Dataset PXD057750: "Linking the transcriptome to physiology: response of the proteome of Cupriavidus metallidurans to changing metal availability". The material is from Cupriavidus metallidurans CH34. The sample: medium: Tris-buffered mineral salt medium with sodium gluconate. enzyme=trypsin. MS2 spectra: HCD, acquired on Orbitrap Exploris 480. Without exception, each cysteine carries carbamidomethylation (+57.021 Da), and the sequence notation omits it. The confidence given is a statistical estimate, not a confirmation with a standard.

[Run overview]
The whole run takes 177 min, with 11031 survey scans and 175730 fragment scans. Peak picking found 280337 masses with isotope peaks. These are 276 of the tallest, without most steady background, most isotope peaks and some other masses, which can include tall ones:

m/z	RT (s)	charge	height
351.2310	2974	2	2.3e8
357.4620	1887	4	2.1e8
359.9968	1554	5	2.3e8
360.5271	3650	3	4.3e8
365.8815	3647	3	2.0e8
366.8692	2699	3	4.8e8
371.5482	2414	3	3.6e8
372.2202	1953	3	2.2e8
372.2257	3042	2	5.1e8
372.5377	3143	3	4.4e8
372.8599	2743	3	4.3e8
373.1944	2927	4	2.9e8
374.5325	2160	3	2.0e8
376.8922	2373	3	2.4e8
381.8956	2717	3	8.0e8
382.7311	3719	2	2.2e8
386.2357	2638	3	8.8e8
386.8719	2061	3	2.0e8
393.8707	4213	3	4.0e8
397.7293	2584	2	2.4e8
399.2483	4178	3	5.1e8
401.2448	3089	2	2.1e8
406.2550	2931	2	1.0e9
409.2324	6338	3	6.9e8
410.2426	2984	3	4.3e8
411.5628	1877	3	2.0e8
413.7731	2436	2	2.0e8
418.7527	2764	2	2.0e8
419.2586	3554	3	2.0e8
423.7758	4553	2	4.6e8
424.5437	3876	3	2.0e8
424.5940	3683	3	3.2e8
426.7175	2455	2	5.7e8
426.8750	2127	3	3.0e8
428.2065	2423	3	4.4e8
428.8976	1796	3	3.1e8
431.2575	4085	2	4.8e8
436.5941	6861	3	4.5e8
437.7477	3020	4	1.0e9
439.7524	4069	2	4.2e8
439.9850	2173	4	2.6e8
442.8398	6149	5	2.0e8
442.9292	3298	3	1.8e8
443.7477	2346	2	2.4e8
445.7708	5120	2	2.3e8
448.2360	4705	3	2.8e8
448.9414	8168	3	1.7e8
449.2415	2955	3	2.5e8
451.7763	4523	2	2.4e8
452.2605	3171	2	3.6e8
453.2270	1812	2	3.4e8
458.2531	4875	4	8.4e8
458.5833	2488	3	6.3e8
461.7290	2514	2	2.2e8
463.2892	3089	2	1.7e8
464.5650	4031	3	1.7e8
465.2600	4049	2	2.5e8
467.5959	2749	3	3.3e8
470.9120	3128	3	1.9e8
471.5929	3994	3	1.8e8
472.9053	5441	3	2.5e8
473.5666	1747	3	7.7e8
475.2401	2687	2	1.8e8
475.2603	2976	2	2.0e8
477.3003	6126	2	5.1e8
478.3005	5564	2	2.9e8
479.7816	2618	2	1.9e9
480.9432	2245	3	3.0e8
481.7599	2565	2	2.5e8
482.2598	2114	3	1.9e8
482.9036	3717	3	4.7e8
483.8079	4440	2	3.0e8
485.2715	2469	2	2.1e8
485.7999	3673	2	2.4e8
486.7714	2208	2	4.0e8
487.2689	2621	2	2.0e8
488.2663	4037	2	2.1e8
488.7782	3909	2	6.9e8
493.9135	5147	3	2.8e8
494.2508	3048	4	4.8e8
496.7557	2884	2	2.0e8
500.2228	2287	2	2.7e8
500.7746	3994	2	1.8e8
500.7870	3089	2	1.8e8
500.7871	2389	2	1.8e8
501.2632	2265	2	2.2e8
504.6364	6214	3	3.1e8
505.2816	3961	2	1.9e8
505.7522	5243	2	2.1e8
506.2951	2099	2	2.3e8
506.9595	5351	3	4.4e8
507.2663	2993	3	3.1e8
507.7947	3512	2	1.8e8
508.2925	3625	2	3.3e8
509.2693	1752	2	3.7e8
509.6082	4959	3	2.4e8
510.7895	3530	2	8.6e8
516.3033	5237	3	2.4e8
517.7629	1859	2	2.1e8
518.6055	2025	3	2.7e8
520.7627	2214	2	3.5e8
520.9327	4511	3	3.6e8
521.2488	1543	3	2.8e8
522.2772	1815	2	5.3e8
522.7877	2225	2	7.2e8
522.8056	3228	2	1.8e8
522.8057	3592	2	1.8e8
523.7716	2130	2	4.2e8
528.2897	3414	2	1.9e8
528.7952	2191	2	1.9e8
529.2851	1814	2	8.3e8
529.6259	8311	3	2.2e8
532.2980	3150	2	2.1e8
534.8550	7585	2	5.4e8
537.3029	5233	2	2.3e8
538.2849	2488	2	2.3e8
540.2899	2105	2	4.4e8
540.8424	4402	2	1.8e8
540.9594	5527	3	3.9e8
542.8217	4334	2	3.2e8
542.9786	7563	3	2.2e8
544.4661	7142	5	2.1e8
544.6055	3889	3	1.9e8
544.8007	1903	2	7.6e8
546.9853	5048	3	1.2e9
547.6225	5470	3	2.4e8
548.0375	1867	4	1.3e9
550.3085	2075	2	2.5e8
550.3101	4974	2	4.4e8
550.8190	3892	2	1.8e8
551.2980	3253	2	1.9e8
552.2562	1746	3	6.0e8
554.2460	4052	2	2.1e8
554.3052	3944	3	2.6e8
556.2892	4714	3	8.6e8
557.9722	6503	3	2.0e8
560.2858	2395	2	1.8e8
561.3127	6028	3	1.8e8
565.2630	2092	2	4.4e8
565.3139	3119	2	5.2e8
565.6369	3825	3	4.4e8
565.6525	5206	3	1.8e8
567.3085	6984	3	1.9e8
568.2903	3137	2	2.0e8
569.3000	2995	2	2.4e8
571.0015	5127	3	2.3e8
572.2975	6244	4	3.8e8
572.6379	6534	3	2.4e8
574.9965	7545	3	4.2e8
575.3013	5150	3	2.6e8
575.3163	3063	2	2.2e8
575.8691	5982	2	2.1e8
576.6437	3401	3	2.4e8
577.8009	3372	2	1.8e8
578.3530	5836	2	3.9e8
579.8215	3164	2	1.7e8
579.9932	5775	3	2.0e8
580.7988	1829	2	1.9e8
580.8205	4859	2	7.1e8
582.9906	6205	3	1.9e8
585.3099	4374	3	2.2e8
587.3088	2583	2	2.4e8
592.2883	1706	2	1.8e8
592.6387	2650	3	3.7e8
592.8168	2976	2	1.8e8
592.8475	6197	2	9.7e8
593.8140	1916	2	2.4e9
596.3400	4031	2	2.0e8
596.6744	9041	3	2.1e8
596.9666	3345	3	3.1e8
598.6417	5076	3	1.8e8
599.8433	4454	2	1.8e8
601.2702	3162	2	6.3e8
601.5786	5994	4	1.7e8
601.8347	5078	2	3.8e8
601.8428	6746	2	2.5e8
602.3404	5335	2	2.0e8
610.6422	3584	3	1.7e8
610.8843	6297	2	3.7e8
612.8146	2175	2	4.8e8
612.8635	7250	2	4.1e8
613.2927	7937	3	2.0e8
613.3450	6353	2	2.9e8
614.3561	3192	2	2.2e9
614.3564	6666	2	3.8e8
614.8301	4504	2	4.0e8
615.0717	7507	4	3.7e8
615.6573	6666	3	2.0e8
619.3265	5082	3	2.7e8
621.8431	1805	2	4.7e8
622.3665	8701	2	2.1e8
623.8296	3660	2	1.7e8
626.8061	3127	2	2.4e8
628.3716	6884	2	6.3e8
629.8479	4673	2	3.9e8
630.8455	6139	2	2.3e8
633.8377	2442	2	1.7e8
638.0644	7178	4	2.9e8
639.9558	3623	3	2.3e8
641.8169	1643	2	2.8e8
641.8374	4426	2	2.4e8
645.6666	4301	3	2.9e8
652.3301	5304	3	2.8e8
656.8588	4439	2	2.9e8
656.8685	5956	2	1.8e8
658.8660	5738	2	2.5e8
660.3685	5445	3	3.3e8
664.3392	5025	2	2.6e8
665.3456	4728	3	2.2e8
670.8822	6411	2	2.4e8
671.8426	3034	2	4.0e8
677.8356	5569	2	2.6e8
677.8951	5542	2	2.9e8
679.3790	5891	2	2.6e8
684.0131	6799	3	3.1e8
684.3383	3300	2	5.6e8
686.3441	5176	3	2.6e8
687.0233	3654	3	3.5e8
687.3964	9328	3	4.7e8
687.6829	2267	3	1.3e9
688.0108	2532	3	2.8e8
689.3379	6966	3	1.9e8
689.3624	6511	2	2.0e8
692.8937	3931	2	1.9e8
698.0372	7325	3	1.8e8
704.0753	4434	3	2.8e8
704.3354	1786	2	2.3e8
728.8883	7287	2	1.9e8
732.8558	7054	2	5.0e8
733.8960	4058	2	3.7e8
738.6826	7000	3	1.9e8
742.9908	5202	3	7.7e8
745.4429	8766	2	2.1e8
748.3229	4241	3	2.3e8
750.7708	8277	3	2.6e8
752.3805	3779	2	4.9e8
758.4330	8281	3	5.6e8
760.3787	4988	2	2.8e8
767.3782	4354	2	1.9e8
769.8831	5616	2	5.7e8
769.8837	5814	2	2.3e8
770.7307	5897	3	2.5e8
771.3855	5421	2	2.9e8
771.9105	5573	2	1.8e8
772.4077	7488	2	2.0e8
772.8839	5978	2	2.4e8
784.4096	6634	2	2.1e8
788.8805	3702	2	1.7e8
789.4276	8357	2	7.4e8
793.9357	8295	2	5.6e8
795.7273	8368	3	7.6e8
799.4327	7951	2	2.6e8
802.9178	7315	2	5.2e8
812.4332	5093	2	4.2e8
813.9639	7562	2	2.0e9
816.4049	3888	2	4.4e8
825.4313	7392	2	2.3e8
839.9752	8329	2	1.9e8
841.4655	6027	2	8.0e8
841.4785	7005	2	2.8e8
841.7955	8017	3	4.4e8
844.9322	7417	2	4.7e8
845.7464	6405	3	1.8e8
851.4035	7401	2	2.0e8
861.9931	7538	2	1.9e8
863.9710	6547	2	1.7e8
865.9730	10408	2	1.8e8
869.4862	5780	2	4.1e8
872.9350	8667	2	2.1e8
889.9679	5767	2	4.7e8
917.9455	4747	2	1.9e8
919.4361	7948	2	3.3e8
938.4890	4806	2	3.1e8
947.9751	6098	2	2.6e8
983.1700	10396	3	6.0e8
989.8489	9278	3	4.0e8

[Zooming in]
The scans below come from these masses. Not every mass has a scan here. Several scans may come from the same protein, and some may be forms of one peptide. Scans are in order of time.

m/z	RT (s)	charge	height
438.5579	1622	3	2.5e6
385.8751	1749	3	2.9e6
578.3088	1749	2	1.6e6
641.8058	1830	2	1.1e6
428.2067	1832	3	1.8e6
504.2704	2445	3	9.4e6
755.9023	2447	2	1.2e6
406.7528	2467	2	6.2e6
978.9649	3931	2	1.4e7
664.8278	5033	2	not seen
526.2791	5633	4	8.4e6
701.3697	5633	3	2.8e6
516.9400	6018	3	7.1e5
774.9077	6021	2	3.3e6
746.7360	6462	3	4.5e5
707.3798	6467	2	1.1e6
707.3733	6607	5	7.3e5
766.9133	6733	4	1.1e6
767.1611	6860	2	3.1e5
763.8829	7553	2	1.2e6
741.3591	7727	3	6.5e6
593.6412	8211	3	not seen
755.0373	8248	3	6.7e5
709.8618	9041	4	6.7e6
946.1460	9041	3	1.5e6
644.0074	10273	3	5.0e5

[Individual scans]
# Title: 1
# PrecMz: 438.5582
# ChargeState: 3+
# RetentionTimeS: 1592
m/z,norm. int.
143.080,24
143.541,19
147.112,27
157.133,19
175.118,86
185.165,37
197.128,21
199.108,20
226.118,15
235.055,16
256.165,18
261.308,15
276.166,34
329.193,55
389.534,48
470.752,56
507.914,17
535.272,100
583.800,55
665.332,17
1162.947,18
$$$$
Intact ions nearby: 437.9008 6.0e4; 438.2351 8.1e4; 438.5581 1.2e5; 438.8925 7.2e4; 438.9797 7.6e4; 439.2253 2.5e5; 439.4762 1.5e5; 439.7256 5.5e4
Sequences that fit:
1. FPEGQPRPETR (0.99)
Protein: FAD-binding 9, siderophore-interacting protein (viuB, Q1LFL0)
Ions assigned: 175.118: y1 +R, 276.166: y2 +T, 470.752: y8++, 535.272: y9++ +E, 583.800: y10++ +P, 389.534: y10+++, 226.118: int QP, 665.332: int PEGQPR

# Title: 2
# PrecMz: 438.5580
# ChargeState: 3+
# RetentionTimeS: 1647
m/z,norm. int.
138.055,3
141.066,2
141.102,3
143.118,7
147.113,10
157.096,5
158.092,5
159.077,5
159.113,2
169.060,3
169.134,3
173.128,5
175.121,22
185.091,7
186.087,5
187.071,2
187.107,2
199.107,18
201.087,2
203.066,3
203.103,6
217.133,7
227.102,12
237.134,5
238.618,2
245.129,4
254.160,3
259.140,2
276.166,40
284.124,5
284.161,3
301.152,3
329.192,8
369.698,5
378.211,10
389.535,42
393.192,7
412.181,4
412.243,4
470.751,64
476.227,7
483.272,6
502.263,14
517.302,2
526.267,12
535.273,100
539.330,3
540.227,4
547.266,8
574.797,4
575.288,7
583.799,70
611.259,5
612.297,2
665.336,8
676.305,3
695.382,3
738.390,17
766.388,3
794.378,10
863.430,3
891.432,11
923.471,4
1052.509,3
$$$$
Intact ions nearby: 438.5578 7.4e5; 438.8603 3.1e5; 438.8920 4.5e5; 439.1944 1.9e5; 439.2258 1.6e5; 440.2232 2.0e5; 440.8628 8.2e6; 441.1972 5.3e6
The same precursor as scan 1. Shared peaks include that scan's y1, y2, y8++, y9++, y10++ and y10+++.
Sequences that fit:
1. FPEGQPRPETR (0.99)
Protein: FAD-binding 9, siderophore-interacting protein (viuB, Q1LFL0)
Ions assigned: 175.121: y1 +R, 276.166: y2 +T, 502.263: y4 +PE, 378.211: y6++ +PR, 470.751: y8++ +GQ, 535.273: y9++ +E, 583.799: y10++ +P, 389.535: y10+++, 245.129: b2 +FP, 158.092: y1-NH3, 259.140: y2-NH3, 738.390: y6-NH3, 369.698: y6-NH3++, 923.471: y8-NH3, 1052.509: y9-NH3, 526.267: y9-H2O++, 574.797: y10-H2O++, 575.288: y10-NH3++, 217.133: a2, 159.077: int EG-CO, 169.060: int EG-H2O, 186.087: int GQ, 187.071: int EG, 199.107: int PE-CO, 227.102: int PE, 254.160: int PR, 284.124: int PEG, 412.181: int PEGQ, 665.336: int PEGQPR

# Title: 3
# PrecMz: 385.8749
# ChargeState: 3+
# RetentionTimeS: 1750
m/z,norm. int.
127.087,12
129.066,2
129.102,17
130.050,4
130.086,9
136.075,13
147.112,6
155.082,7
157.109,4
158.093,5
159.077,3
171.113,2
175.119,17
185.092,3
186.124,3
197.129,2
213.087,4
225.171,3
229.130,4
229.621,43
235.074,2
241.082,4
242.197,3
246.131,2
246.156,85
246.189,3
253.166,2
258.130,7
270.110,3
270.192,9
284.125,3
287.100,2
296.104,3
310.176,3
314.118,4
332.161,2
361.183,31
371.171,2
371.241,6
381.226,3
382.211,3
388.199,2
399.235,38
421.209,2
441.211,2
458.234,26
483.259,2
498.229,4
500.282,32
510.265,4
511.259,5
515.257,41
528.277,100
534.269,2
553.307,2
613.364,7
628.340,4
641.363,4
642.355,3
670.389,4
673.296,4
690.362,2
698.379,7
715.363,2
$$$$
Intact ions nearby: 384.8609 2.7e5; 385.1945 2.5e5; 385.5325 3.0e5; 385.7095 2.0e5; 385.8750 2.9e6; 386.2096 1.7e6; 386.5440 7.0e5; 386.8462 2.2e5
Sequences that fit:
1. RIEELGPDAR (0.99)
Protein: FAD-binding 9, siderophore-interacting protein (viuB, Q1LFL0)
Ions assigned: 175.119: y1 +R, 246.156: y2 +A, 361.183: y3 +D, 458.234: y4 +P, 229.621: y4++, 515.257: y5 +G, 258.130: y5++, 628.340: y6 +L, 270.192: b2 +RI, 399.235: b3 +E, 528.277: b4 +E, 641.363: b5 +L, 698.379: b6 +G, 157.109: y1-H2O, 158.093: y1-NH3, 229.130: y2-NH3, 441.211: y4-NH3, 498.229: y5-NH3, 253.166: b2-NH3, 127.087: b2-NH3++, 381.226: b3-H2O, 382.211: b3-NH3, 510.265: b4-H2O, 242.197: a2, 371.241: a3, 500.282: a4, 613.364: a5, 670.389: a6, 155.082: int GP, 171.113: int LG, 185.092: int PD-CO, 213.087: int PD, 270.110: int GPD, 284.125: int PDA

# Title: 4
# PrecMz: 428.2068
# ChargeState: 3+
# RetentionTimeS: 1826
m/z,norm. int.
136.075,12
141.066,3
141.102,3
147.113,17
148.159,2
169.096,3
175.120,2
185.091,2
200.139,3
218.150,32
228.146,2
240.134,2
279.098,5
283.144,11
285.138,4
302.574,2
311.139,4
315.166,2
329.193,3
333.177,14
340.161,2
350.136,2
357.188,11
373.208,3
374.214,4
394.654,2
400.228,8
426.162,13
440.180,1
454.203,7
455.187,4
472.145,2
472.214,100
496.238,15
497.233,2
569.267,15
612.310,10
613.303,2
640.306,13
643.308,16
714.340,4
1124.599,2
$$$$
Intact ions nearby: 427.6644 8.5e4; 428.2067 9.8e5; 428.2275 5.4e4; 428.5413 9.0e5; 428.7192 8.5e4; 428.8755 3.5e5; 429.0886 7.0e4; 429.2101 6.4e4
Sequences that fit:
1. RAEDPAFYDAK (0.99)
Protein: 3-methylmercaptopropionyl-CoA dehydrogenase (Rmet_0739, Q1LQF1)
Ions assigned: 147.113: y1 +K, 218.150: y2 +A, 333.177: y3 +D, 496.238: y4 +Y, 643.308: y5 +F, 714.340: y6 +A, 228.146: b2 +RA, 357.188: b3 +E, 472.214: b4 +D, 569.267: b5 +P, 285.138: b5++, 640.306: b6 +A, 200.139: y2-H2O, 315.166: y3-H2O, 340.161: b3-NH3, 454.203: b4-H2O, 455.187: b4-NH3, 329.193: a3, 612.310: a6, 141.102: int PA-CO, 169.096: int PA, 279.098: int YD, 283.144: int FY-CO, 311.139: int FY, 350.136: int YDA, 426.162: int FYD, 136.075: imm. Y

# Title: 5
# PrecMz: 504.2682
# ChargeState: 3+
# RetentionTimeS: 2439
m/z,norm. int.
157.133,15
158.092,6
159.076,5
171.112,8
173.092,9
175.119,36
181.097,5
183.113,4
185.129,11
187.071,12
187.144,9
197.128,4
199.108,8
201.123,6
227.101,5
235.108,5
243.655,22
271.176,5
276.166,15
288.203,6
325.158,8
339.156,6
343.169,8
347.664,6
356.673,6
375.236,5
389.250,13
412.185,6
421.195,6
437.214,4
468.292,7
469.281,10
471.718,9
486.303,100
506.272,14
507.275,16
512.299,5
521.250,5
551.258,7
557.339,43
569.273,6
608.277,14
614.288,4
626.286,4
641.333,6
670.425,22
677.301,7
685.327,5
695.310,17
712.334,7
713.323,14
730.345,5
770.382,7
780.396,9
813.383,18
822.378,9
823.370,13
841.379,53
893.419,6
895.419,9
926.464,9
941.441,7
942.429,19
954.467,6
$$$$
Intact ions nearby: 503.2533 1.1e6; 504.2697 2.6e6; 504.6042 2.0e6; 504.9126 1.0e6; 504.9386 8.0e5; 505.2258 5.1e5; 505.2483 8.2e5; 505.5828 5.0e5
Sequences that fit:
1. EGRPEGSQLAPTLR (0.99)
Protein: FAD-binding 9, siderophore-interacting protein (viuB, Q1LFL0)
Ions assigned: 175.119: y1 +R, 288.203: y2 +L, 389.250: y3 +T, 486.303: y4 +P, 243.655: y4++, 557.339: y5 +A, 670.425: y6 +L, 187.071: b2 +EG, 343.169: b3 +R, 569.273: b5 +PE, 626.286: b6 +G, 713.323: b7 +S, 841.379: b8 +Q, 421.195: b8++, 954.467: b9 +L, 158.092: y1-NH3, 271.176: y2-NH3, 468.292: y4-H2O, 469.281: y4-NH3, 325.158: b3-H2O, 551.258: b5-H2O, 608.277: b6-H2O, 695.310: b7-H2O, 823.370: b8-H2O, 412.185: b8-H2O++, 159.076: a2, 685.327: a7, 813.383: a8, 926.464: a9, 157.133: int LA-CO, 171.112: int PT-CO, 181.097: int PT-H2O, 185.129: int LA, 199.108: int PT, 227.101: int PE

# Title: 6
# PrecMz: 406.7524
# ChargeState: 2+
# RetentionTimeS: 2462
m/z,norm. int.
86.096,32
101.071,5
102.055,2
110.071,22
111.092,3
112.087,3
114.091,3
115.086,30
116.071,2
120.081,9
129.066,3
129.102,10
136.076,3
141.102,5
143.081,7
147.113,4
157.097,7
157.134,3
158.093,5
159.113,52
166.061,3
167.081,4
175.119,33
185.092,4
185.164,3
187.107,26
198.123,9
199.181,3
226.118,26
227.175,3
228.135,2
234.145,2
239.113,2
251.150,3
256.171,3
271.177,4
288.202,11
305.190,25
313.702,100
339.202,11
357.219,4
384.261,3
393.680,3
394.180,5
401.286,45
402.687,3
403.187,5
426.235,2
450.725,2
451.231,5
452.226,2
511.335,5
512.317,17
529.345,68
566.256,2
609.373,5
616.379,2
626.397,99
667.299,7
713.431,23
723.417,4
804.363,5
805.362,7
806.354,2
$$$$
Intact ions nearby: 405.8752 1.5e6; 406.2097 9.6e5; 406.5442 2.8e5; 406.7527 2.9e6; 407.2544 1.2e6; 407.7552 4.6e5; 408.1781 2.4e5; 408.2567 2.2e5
Sequences that fit:
1. VSPQLLR (0.99)
Protein: FAD-binding 9, siderophore-interacting protein (viuB, Q1LFL0)
Ions assigned: 175.119: y1 +R, 288.202: y2 +L, 401.286: y3 +L, 529.345: y4 +Q, 626.397: y5 +P, 313.702: y5++, 713.431: y6 +S, 357.219: y6++, 187.107: b2 +VS, 158.093: y1-NH3, 271.177: y2-NH3, 384.261: y3-NH3, 511.335: y4-H2O, 512.317: y4-NH3, 609.373: y5-NH3, 305.190: y5-NH3++, 159.113: a2, 157.097: int SP-CO, 167.081: int SP-H2O, 185.092: int SP, 198.123: int PQ-CO, 199.181: int LL-CO, 226.118: int PQ, 227.175: int LL, 339.202: int PQL, 426.235: int SPQL, 86.096: imm. L/I, 101.071: imm. Q, 112.087: imm. R-NH3
Likely co-fragmented peptide: AAGVIHTDFER/3 at m/z 405.88, with 143.081: b2, 451.231: y3, 566.256: y4, 667.299: y5, 804.363: y6

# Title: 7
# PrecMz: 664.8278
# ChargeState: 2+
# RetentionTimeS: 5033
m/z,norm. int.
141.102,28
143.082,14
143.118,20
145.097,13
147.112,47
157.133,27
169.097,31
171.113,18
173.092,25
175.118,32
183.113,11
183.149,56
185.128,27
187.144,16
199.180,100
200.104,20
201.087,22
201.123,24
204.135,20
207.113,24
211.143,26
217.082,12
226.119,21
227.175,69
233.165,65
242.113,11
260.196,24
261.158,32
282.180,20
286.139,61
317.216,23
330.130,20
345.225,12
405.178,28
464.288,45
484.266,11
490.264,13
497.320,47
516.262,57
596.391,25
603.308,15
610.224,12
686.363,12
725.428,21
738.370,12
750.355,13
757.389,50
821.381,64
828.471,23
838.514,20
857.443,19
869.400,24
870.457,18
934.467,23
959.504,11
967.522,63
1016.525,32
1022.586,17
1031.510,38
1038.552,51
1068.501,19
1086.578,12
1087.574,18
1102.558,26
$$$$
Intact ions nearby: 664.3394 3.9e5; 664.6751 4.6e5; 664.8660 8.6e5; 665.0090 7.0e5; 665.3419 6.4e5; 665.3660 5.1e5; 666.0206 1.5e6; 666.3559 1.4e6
Sequences that fit:
1. LFAQMYEADIK (0.45)
2. something else (0.55)
Protein: Transposase (tnpA, Q9F8S6), if the peptide is right
Ions assigned: 147.112: y1 +K, 260.196: y2 +I, 738.370: y6, 869.400: y7 +M, 1068.501: y9 +AQ, 261.158: b2 +LF, 233.165: a2
Likely co-fragmented peptide: LIAPIAM[+15.9949]EEGLR/2 at m/z 664.87, with 175.118: y1, 227.175: b2, 345.225: y3, 603.308: y5, 821.381: y7, 934.467: y8, 1031.510: y9, 1102.558: y10

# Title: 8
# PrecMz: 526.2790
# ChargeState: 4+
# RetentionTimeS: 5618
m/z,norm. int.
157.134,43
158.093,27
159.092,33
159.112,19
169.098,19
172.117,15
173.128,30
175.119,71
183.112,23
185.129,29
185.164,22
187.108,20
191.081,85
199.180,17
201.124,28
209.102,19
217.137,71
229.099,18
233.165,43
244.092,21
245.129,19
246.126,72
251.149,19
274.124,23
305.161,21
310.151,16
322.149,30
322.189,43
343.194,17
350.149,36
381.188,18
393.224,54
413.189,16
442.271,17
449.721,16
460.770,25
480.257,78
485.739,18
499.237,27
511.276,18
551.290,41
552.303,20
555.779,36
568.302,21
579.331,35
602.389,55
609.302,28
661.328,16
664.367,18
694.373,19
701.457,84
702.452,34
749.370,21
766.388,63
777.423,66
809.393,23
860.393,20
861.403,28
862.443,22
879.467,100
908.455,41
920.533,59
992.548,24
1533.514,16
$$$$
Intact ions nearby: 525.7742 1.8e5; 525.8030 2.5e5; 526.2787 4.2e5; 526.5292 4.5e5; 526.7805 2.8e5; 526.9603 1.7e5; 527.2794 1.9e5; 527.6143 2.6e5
Sequences that fit:
1. IATAHFFGQHILSQASAFR (0.99)
Protein: 3-methylmercaptopropionyl-CoA dehydrogenase (Rmet_0739, Q1LQF1)
Ions assigned: 175.119: y1 +R, 322.189: y2 +F, 393.224: y3 +A, 480.257: y4 +S, 551.290: y5 +A, 766.388: y7 +SQ, 879.467: y8 +L, 992.548: y9 +I, 185.129: b2 +IA, 555.779: b10++, 158.093: y1-NH3, 305.161: y2-NH3, 749.370: y7-NH3, 862.443: y8-NH3, 157.134: a2, 310.151: int TAH, 381.188: int ATAH

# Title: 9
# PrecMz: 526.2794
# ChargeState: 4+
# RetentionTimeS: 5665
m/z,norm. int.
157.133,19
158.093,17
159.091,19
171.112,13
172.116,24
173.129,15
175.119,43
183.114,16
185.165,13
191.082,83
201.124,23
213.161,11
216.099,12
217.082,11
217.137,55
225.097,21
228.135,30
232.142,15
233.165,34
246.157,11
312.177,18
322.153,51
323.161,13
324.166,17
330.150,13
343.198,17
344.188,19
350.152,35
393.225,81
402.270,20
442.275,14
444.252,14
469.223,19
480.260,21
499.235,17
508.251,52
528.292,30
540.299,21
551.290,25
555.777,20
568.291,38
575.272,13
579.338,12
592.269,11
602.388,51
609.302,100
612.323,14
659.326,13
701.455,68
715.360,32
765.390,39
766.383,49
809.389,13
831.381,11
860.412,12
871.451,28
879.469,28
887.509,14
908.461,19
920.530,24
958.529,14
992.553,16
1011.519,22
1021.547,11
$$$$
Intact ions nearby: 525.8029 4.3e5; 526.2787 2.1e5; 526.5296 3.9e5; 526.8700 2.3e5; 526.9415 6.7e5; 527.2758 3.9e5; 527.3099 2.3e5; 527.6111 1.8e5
The same precursor as scan 8. Recurring here: that scan's b10++, y1, y3, y4, y5, y7, y8 and y9.
Sequences that fit:
1. IATAHFFGQHILSQASAFR (0.90)
Protein: 3-methylmercaptopropionyl-CoA dehydrogenase (Rmet_0739, Q1LQF1)
Ions assigned: 175.119: y1 +R, 393.225: y3 +AF, 480.260: y4 +S, 551.290: y5 +A, 766.383: y7 +SQ, 879.469: y8 +L, 992.553: y9 +I, 555.777: b10++, 612.323: b11++ +I, 158.093: y1-NH3, 157.133: a2

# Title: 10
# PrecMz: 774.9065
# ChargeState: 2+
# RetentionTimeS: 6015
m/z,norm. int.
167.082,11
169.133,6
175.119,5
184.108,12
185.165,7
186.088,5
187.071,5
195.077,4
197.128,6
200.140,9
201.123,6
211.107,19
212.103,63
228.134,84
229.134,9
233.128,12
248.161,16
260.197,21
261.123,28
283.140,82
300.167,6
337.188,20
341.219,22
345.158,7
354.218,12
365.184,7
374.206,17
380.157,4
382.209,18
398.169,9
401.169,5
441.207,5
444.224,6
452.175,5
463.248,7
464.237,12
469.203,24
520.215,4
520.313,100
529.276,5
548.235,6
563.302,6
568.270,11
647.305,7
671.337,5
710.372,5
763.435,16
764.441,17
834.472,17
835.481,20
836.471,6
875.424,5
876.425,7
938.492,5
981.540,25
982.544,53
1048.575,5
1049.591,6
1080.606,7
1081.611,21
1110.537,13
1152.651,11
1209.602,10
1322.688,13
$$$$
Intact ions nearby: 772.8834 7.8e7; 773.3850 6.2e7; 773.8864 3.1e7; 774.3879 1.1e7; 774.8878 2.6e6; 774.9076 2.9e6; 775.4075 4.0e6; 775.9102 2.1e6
Sequences that fit:
1. ADPNAVFAGSVPYLK (0.99)
Protein: 3-methylmercaptopropionyl-CoA dehydrogenase (Rmet_0739, Q1LQF1)
Ions assigned: 260.197: y2 +LK, 520.313: y4 +PY, 763.435: y7 +GSV, 834.472: y8 +A, 981.540: y9 +F, 1080.606: y10 +V, 187.071: b2 +AD, 398.169: b4 +PN, 469.203: b5 +A, 568.270: b6 +V, 380.157: b4-H2O, 452.175: b5-NH3, 441.207: a5, 283.140: int PNA, 374.206: int PYL, 382.209: int PNAV, 529.276: int PNAVF

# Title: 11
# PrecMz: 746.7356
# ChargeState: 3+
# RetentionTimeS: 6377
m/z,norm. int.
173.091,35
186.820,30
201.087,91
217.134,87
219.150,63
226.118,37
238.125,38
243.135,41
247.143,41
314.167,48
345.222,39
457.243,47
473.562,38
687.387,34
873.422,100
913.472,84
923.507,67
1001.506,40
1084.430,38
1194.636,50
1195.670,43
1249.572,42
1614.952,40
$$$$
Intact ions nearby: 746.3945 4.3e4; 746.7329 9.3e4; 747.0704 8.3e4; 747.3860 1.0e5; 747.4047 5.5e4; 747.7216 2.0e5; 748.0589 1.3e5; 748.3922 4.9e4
Sequences that fit:
1. VFFPPAGAEKPALPEVGADGIR (0.60)
2. something else (0.40)
Protein: FAD-binding 9, siderophore-interacting protein (viuB, Q1LFL0), if the peptide is right
Ions assigned: 345.222: y3 +GIR, 687.387: y7, 913.472: y9 +PE, 457.243: y9++, 1194.636: y12 +PAL, 247.143: b2 +VF, 219.150: a2, 226.118: int PAG

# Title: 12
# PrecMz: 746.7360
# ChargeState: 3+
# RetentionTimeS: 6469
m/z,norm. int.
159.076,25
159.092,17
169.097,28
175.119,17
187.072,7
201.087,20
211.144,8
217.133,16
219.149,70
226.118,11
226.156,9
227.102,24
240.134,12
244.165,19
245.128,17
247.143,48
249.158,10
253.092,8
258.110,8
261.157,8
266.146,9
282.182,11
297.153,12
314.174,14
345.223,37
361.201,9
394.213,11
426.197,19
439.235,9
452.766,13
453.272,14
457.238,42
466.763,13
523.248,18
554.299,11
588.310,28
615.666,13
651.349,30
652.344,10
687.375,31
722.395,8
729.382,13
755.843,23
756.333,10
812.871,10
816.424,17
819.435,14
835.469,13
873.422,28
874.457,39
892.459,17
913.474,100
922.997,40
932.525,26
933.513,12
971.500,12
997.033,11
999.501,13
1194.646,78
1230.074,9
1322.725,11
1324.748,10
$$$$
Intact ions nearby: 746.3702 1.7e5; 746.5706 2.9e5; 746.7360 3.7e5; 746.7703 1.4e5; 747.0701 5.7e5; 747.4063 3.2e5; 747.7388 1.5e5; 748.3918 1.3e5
Sequences that fit:
1. VFFPPAGAEKPALPEVGADGIR (0.99)
Protein: FAD-binding 9, siderophore-interacting protein (viuB, Q1LFL0)
Ions assigned: 175.119: y1 +R, 345.223: y3 +GI, 266.146: y5++ +AD, 687.375: y7 +VG, 816.424: y8 +E, 913.474: y9 +P, 457.238: y9++, 1194.646: y12 +PAL, 1322.725: y13 +K, 874.457: y18++, 922.997: y19++ +P, 615.666: y19+++, 247.143: b2 +VF, 394.213: b3 +F, 588.310: b5 +PP, 219.149: a2, 159.076: int AD-CO, 169.097: int PA, 187.072: int AD, 201.087: int AE, 211.144: int LP, 217.133: int FP-CO, 226.118: int PAG, 226.156: int KP, 227.102: int PE, 245.128: int FP, 258.110: int GAE, 282.182: int PAL, 297.153: int PAGA, 426.197: int PAGAE, 523.248: int PPAGAE

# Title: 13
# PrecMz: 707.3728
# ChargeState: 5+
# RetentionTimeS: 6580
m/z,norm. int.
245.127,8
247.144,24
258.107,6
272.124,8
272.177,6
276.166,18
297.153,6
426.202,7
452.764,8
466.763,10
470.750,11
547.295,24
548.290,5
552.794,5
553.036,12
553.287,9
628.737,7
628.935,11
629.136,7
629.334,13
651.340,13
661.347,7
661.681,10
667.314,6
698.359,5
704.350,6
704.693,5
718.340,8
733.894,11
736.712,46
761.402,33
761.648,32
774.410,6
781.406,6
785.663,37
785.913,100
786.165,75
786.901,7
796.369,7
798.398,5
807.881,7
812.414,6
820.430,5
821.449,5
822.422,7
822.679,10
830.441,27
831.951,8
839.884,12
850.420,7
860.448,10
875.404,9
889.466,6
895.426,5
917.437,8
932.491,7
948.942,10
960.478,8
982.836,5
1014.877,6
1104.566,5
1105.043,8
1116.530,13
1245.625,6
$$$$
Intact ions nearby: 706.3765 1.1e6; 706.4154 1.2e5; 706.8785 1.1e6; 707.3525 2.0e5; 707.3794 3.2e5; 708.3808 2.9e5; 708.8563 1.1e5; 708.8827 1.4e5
Sequences that fit:
1. VFFPPAGAEKPALPEVGADGIRFPEGQPRPETR (0.80)
2. something else (0.20)
Protein: FAD-binding 9, siderophore-interacting protein (viuB, Q1LFL0), if the peptide is right
Ions assigned: 276.166: y2 +TR, 470.750: y8++, 820.430: y14++, 547.295: y14+++, 661.347: y18+++, 704.350: y19+++ +E, 1104.566: y20++ +P, 736.712: y20+++, 774.410: y21+++ +L, 830.441: y23+++ +PA, 1014.877: y29+++, 628.737: y30^5 +P, 247.144: b2 +VF, 698.359: b7-H2O, 258.107: int GAE, 426.202: int PAGAE, 628.935: y30^5 iso1, 629.136: y30^5 iso2, 629.334: y30^5 iso3, 661.681: y18+++ iso1

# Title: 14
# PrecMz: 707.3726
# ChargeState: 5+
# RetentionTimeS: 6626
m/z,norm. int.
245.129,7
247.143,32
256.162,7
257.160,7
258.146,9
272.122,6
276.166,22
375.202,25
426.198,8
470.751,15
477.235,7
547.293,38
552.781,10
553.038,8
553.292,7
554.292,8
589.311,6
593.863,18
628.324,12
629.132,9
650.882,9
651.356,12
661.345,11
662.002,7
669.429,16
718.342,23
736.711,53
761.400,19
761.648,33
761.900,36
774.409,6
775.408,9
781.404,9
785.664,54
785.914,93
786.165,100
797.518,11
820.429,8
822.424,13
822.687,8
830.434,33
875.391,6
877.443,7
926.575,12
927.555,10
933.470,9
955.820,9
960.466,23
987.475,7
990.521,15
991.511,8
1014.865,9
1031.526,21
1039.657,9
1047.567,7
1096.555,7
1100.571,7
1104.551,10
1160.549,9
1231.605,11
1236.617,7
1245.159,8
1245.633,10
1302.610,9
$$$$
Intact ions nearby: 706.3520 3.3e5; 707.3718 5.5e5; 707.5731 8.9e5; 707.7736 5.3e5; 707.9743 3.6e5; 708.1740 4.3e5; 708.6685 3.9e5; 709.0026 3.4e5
Sequences that fit:
1. VFFPPAGAEKPALPEVGADGIRFPEGQPRPETR (0.90)
Protein: FAD-binding 9, siderophore-interacting protein (viuB, Q1LFL0)
Ions assigned: 276.166: y2 +TR, 470.751: y8++, 820.429: y14++, 547.293: y14+++, 628.324: y17+++ +GAD, 991.511: y18++ +V, 661.345: y18+++, 1104.551: y20++ +PE, 736.711: y20+++, 774.409: y21+++ +L, 1245.159: y23++ +PA, 830.434: y23+++, 1014.865: y29+++, 247.143: b2 +VF, 933.470: y17-NH3++, 1236.617: y23-NH3++, 426.198: int PAGAE, 554.292: int PAGAEK

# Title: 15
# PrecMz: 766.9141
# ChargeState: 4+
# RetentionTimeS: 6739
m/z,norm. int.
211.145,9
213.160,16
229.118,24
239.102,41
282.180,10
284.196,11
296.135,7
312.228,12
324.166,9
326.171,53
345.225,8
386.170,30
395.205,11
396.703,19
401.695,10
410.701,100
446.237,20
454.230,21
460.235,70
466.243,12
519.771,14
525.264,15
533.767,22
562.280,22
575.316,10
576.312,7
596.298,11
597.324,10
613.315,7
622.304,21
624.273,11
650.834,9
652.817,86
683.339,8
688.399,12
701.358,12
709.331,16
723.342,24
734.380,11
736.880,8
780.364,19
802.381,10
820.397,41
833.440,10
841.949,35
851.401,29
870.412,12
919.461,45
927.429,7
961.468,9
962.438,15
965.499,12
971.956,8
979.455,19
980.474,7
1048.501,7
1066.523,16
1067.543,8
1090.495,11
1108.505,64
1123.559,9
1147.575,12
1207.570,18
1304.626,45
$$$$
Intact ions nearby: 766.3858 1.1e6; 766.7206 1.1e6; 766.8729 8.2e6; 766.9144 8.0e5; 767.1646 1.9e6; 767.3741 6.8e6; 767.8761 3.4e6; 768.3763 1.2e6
Sequences that fit:
1. VIVVAEVSDASAQIPLATGPNAQVHWVHR (0.90)
Protein: FAD-binding 9, siderophore-interacting protein (viuB, Q1LFL0)
Ions assigned: 597.324: y4, 734.380: y5 +H, 833.440: y6 +V, 650.834: y11++, 701.358: y12++ +T, 736.880: y13++ +A, 841.949: y15++ +PL, 213.160: b2 +VI, 312.228: b3 +V
Likely co-fragmented peptide: LIGAPPGYVGYDEGGYLTEAVR/3 at m/z 766.39, with 284.196: b3, 345.225: y3, 575.316: y5, 688.399: y6, 965.499: y9

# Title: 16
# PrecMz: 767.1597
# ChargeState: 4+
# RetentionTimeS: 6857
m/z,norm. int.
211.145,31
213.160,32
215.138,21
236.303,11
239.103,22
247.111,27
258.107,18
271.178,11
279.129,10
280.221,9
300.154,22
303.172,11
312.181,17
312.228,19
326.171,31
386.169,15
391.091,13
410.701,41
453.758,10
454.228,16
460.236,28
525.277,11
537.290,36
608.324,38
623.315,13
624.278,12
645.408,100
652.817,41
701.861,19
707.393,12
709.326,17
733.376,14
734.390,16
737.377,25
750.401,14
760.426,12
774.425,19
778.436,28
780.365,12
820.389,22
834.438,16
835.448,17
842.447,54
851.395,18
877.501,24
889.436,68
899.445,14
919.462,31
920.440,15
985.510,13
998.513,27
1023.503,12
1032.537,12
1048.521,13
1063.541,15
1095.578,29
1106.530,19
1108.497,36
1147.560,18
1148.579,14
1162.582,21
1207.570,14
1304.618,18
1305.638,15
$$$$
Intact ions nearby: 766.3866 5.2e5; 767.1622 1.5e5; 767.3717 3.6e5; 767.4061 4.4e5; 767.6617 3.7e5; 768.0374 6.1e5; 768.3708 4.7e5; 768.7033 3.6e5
Against scan 15, the neutral mass is about 0.98 Da heavier. Shared peaks include that scan's b2, b3 and y5. Moved by the same mass, divided by the ion's charge: that scan's y12++ to 701.861, y13++ to 737.377, y15++ to 842.447.
Sequences that fit:
1. VIVVAEVSDASAQIPLATGPN[+0.9840]AQVHWVHR (0.75)
2. VIVVAEVSDASAQIPLATGPNAQ[+0.9840]VHWVHR (0.05)
3. something else (0.20)
Protein: FAD-binding 9, siderophore-interacting protein (viuB, Q1LFL0), if the peptide is right
Ions assigned (first sequence): 312.181: y2 +HR, 734.390: y5 +HWV, 1032.537: y8 +AQV, 1147.560: y9 +N[+0.9840], 701.861: y12++ +TGP, 737.377: y13++ +A, 842.447: y15++ +PL, 998.513: y18++ +AQI, 213.160: b2 +VI, 312.228: b3 +V

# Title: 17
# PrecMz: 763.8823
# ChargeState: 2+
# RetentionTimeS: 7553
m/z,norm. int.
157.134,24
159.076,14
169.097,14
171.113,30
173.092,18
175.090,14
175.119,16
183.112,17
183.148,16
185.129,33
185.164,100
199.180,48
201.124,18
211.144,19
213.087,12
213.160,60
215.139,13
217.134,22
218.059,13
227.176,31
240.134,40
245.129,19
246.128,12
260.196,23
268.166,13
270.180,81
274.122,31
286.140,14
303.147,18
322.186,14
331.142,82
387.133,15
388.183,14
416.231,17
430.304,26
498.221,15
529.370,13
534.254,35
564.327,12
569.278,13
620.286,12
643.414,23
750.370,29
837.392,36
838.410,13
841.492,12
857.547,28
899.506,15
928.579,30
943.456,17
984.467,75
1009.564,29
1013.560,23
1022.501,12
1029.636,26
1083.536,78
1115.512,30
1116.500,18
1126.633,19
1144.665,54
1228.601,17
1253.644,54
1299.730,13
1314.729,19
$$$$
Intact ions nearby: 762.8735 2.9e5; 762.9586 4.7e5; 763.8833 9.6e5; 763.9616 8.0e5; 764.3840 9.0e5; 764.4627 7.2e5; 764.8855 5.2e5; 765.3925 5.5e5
Sequences that fit:
1. LCGIVFSGWQFGR (0.99)
Protein: 3-methylmercaptopropionyl-CoA dehydrogenase (Rmet_0739, Q1LQF1)
Ions assigned: 175.119: y1 +R, 750.370: y6, 837.392: y7 +S, 984.467: y8 +F, 1083.536: y9 +V, 1253.644: y11 +GI, 274.122: b2 +LC, 331.142: b3 +G, 246.128: a2, 303.147: a3
Likely co-fragmented peptide: VLGIDTATLNVGLIK/2 at m/z 763.96, with 213.160: b2, 260.196: y2, 270.180: b3, 430.304: y4, 529.370: y5, 643.414: y6, 857.547: y8, 928.579: y9, 1029.636: y10

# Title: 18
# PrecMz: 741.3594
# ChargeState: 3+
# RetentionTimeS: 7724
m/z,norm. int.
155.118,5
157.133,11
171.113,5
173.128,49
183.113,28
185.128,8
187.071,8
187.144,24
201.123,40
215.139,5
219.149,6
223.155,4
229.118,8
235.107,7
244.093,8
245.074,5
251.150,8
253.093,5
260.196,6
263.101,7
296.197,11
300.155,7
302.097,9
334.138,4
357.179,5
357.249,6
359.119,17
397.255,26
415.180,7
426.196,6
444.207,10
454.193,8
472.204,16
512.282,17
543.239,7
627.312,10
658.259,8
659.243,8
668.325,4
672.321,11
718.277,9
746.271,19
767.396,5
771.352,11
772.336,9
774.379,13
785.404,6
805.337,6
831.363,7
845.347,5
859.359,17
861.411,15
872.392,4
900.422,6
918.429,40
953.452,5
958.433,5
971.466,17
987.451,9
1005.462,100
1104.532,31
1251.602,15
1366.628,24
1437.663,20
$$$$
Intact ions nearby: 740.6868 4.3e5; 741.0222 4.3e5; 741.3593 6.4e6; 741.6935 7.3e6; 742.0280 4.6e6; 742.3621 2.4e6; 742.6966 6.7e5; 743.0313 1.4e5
Sequences that fit:
1. VTLGGEDLADFVSGSFDDHIK (0.99)
Protein: FAD-binding 9, siderophore-interacting protein (viuB, Q1LFL0)
Ions assigned: 260.196: y2 +IK, 397.255: y3 +H, 512.282: y4 +D, 627.312: y5 +D, 774.379: y6 +F, 861.411: y7 +S, 918.429: y8 +G, 1005.462: y9 +S, 1104.532: y10 +V, 1251.602: y11 +F, 1366.628: y12 +D, 1437.663: y13 +A, 201.123: b2 +VT, 672.321: b7, 785.404: b8 +L, 971.466: b10 +AD, 900.422: y8-H2O, 987.451: y9-H2O, 183.113: b2-H2O, 296.197: b3-H2O, 767.396: b8-H2O, 953.452: b10-H2O, 173.128: a2, 157.133: int LA-CO, 171.113: int LG, 185.128: int LA, 187.071: int GE, 187.144: int TL-CO, 215.139: int TL, 223.155: int HI-CO, 229.118: int DL, 235.107: int SF, 244.093: int GGE, 245.074: int ED, 251.150: int HI, 253.093: int DH, 263.101: int DF, 300.155: int DLA, 302.097: int GED, 334.138: int ADF, 357.179: int LGGE, 359.119: int GGED, 415.180: int GEDL

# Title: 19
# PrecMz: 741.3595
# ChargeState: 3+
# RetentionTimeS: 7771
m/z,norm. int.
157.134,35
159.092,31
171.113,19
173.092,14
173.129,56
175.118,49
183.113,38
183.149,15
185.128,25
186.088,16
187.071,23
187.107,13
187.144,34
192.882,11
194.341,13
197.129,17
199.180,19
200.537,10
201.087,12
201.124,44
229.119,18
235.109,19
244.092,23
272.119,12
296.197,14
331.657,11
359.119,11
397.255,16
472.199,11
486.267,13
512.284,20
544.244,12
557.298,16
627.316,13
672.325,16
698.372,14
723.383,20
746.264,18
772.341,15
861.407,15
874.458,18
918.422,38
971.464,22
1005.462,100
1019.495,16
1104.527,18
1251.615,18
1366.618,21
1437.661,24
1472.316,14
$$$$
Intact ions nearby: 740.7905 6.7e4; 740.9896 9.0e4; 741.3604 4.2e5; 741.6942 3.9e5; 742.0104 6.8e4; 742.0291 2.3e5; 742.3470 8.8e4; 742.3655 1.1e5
Same precursor as scan 18. Shared peaks include scan 18's y5, y7, y8, y9, y10, y11, y12 and y13.
Sequences that fit:
1. VTLGGEDLADFVSGSFDDHIK (0.99)
Protein: FAD-binding 9, siderophore-interacting protein (viuB, Q1LFL0)
Ions assigned: 397.255: y3 +HIK, 512.284: y4 +D, 627.316: y5 +D, 861.407: y7 +SF, 918.422: y8 +G, 1005.462: y9 +S, 1104.527: y10 +V, 1251.615: y11 +F, 1366.618: y12 +D, 1437.661: y13 +A, 201.124: b2 +VT, 557.298: b6, 672.325: b7 +D, 971.464: b10 +LAD, 183.113: b2-H2O, 296.197: b3-H2O, 173.129: a2, 157.134: int LA-CO, 171.113: int LG, 185.128: int LA, 187.071: int GE, 187.107: int VS, 229.119: int DL, 235.109: int SF, 244.092: int GGE, 359.119: int GGED

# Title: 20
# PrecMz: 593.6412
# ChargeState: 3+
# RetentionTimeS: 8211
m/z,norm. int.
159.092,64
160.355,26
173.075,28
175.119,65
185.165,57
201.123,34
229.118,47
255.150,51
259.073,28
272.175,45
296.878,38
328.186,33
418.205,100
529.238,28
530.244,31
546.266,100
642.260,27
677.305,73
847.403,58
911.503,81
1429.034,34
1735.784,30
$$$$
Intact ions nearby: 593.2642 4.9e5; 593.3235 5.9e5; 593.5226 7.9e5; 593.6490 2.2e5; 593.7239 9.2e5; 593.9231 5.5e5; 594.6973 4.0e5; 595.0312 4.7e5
Sequences that fit: none found
Several fragments fit a peptide of similar m/z: LDVVEM[+15.9949]LDGLMQGADR/3 at m/z 593.29, with 175.119: y1, 229.118: b2, 328.186: b3, 418.205: y4, 546.266: y5, 677.305: y6, 847.403: y8

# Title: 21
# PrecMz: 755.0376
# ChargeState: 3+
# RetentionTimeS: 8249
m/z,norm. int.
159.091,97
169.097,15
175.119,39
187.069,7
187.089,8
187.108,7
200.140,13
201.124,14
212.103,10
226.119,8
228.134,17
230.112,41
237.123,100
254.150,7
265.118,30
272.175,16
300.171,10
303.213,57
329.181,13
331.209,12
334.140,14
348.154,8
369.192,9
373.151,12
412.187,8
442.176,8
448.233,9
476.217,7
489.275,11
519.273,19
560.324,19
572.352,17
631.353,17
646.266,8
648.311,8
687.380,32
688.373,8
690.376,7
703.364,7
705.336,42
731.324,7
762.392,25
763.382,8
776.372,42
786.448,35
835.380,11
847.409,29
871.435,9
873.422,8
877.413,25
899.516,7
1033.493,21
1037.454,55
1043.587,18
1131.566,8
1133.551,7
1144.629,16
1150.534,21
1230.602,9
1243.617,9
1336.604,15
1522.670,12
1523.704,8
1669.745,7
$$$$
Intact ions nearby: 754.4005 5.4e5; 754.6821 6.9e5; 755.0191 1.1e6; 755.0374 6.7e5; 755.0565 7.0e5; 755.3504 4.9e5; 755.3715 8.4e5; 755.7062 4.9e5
Sequences that fit:
1. WLSLPQGEGYVWAAGEAAAMR (0.99)
Protein: FAD-binding 9, siderophore-interacting protein (viuB, Q1LFL0)
Ions assigned: 175.119: y1 +R, 448.233: y4 +AAM, 519.273: y5 +A, 648.311: y6 +E, 705.336: y7 +G, 776.372: y8 +A, 847.409: y9 +A, 1033.493: y10 +W, 300.171: b2 +WL, 1230.602: b11, 369.192: b3-H2O, 272.175: a2, 159.091: imm. W
Likely co-fragmented peptide: TYTQVFGEWLCDMAAADKR/3 at m/z 754.69, with 265.118: b2, 303.213: y2, 489.275: y4, 631.353: y6, 762.392: y7, 1037.454: y9, 1150.534: y10, 1522.670: y13, 1669.745: y14

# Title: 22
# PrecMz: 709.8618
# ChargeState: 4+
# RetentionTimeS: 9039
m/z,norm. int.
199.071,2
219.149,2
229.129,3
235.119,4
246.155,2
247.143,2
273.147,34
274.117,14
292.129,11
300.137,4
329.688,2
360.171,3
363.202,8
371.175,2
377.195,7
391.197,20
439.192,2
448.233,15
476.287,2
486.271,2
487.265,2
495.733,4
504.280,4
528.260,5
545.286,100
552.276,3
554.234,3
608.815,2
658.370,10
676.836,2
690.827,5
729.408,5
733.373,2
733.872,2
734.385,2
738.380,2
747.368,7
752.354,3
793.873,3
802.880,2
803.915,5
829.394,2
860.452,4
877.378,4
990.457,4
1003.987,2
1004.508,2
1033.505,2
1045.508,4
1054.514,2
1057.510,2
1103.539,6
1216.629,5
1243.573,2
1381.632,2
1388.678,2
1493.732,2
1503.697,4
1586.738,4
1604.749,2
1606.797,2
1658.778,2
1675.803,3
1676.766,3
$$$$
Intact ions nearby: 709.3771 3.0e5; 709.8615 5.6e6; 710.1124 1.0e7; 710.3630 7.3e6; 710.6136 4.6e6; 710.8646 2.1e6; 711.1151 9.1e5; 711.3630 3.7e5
Sequences that fit:
1. GSFVIPHGFDWHLLIGDDTALPAMAR (0.99)
Protein: FAD-binding 9, siderophore-interacting protein (viuB, Q1LFL0)
Ions assigned: 246.155: y2 +AR, 377.195: y3 +M, 448.233: y4 +A, 545.286: y5 +P, 273.147: y5++, 658.370: y6 +L, 329.688: y6++, 729.408: y7 +A, 292.129: b3 +GSF, 391.197: b4 +V, 504.280: b5 +I, 1057.510: b10, 690.827: b12++ +WH, 1493.732: b13 +L, 747.368: b13++, 803.915: b14++ +L, 860.452: b15++ +I, 1003.987: b18++ +GDD, 1054.514: b19++ +T, 229.129: y2-NH3, 360.171: y3-NH3, 528.260: y5-NH3, 274.117: b3-H2O, 486.271: b5-H2O, 1045.508: b19-H2O++, 363.202: a4, 476.287: a5, 219.149: int FV-CO, 235.119: int PH, 247.143: int FV, 300.137: int PAM, 371.175: int PAMA, 554.234: int PHGFD

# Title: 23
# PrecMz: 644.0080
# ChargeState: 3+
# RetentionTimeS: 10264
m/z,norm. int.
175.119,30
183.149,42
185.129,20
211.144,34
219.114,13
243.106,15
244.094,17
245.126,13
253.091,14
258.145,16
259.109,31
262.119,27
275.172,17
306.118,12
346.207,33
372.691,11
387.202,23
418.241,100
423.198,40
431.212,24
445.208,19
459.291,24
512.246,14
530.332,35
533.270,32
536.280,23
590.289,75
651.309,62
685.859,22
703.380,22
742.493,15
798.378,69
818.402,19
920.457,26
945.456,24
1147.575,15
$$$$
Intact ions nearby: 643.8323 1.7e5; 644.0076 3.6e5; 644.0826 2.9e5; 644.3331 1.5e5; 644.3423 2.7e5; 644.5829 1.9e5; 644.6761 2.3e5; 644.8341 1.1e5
Sequences that fit:
1. HDAVIDFFNEVLAIAQK (0.99)
Protein: Transposase (tnpA, Q9F8S6)
Ions assigned: 275.172: y2 +QK, 346.207: y3 +A, 459.291: y4 +I, 530.332: y5 +A, 742.493: y7 +VL, 253.091: b2 +HD, 423.198: b4 +AV, 536.280: b5 +I, 651.309: b6 +D, 798.378: b7 +F, 945.456: b8 +F, 258.145: y2-NH3, 306.118: b3-H2O

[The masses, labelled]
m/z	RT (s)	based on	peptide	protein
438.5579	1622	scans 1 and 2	FPEGQPRPETR	viuB
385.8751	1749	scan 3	RIEELGPDAR	viuB
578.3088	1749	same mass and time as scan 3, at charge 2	RIEELGPDAR	viuB
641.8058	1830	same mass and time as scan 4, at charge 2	RAEDPAFYDAK	3-methylmercaptopropionyl-CoA dehydrogenase (Q1LQF1)
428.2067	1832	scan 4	RAEDPAFYDAK	3-methylmercaptopropionyl-CoA dehydrogenase (Q1LQF1)
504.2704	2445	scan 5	EGRPEGSQLAPTLR	viuB
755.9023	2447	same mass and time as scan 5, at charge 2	EGRPEGSQLAPTLR	viuB
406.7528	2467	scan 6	VSPQLLR	viuB
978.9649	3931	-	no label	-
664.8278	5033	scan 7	LFAQMYEADIK (only a guess)	tnpA, if the peptide is right
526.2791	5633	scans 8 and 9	IATAHFFGQHILSQASAFR	3-methylmercaptopropionyl-CoA dehydrogenase (Q1LQF1)
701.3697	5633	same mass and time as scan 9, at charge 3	IATAHFFGQHILSQASAFR	3-methylmercaptopropionyl-CoA dehydrogenase (Q1LQF1)
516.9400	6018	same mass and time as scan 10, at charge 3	ADPNAVFAGSVPYLK	3-methylmercaptopropionyl-CoA dehydrogenase (Q1LQF1)
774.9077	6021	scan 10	ADPNAVFAGSVPYLK	3-methylmercaptopropionyl-CoA dehydrogenase (Q1LQF1)
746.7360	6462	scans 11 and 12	VFFPPAGAEKPALPEVGADGIR	viuB
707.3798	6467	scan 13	VFFPPAGAEKPALPEVGADGIRFPEGQPRPETR (uncertain)	viuB, if the peptide is right
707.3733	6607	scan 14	VFFPPAGAEKPALPEVGADGIRFPEGQPRPETR	viuB
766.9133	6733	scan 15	VIVVAEVSDASAQIPLATGPNAQVHWVHR	viuB
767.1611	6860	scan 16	VIVVAEVSDASAQIPLATGPN[+0.9840]AQVHWVHR (uncertain)	viuB, if the peptide is right
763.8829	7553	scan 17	LCGIVFSGWQFGR	3-methylmercaptopropionyl-CoA dehydrogenase (Q1LQF1)
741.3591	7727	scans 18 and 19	VTLGGEDLADFVSGSFDDHIK	viuB
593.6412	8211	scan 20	no label	-
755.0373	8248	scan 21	WLSLPQGEGYVWAAGEAAAMR	viuB
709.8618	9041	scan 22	GSFVIPHGFDWHLLIGDDTALPAMAR	viuB
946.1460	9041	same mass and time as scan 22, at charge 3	GSFVIPHGFDWHLLIGDDTALPAMAR	viuB
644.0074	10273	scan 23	HDAVIDFFNEVLAIAQK	tnpA

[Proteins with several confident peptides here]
- Scans 1, 2, 3, 5, 6, 12, 14, 15, 18, 19, 21 and 22: 10 peptides of FAD-binding 9, siderophore-interacting protein (viuB, Q1LFL0). These scans cover residues 29-89 and 135-234 of its 270 residues. Scans 11, 13 and 16 may belong here too.
- Scans 4, 8, 9, 10 and 17: 4 peptides of 3-methylmercaptopropionyl-CoA dehydrogenase (Rmet_0739, Q1LQF1). These scans cover residues 511-538 and 547-576 of its 594 residues.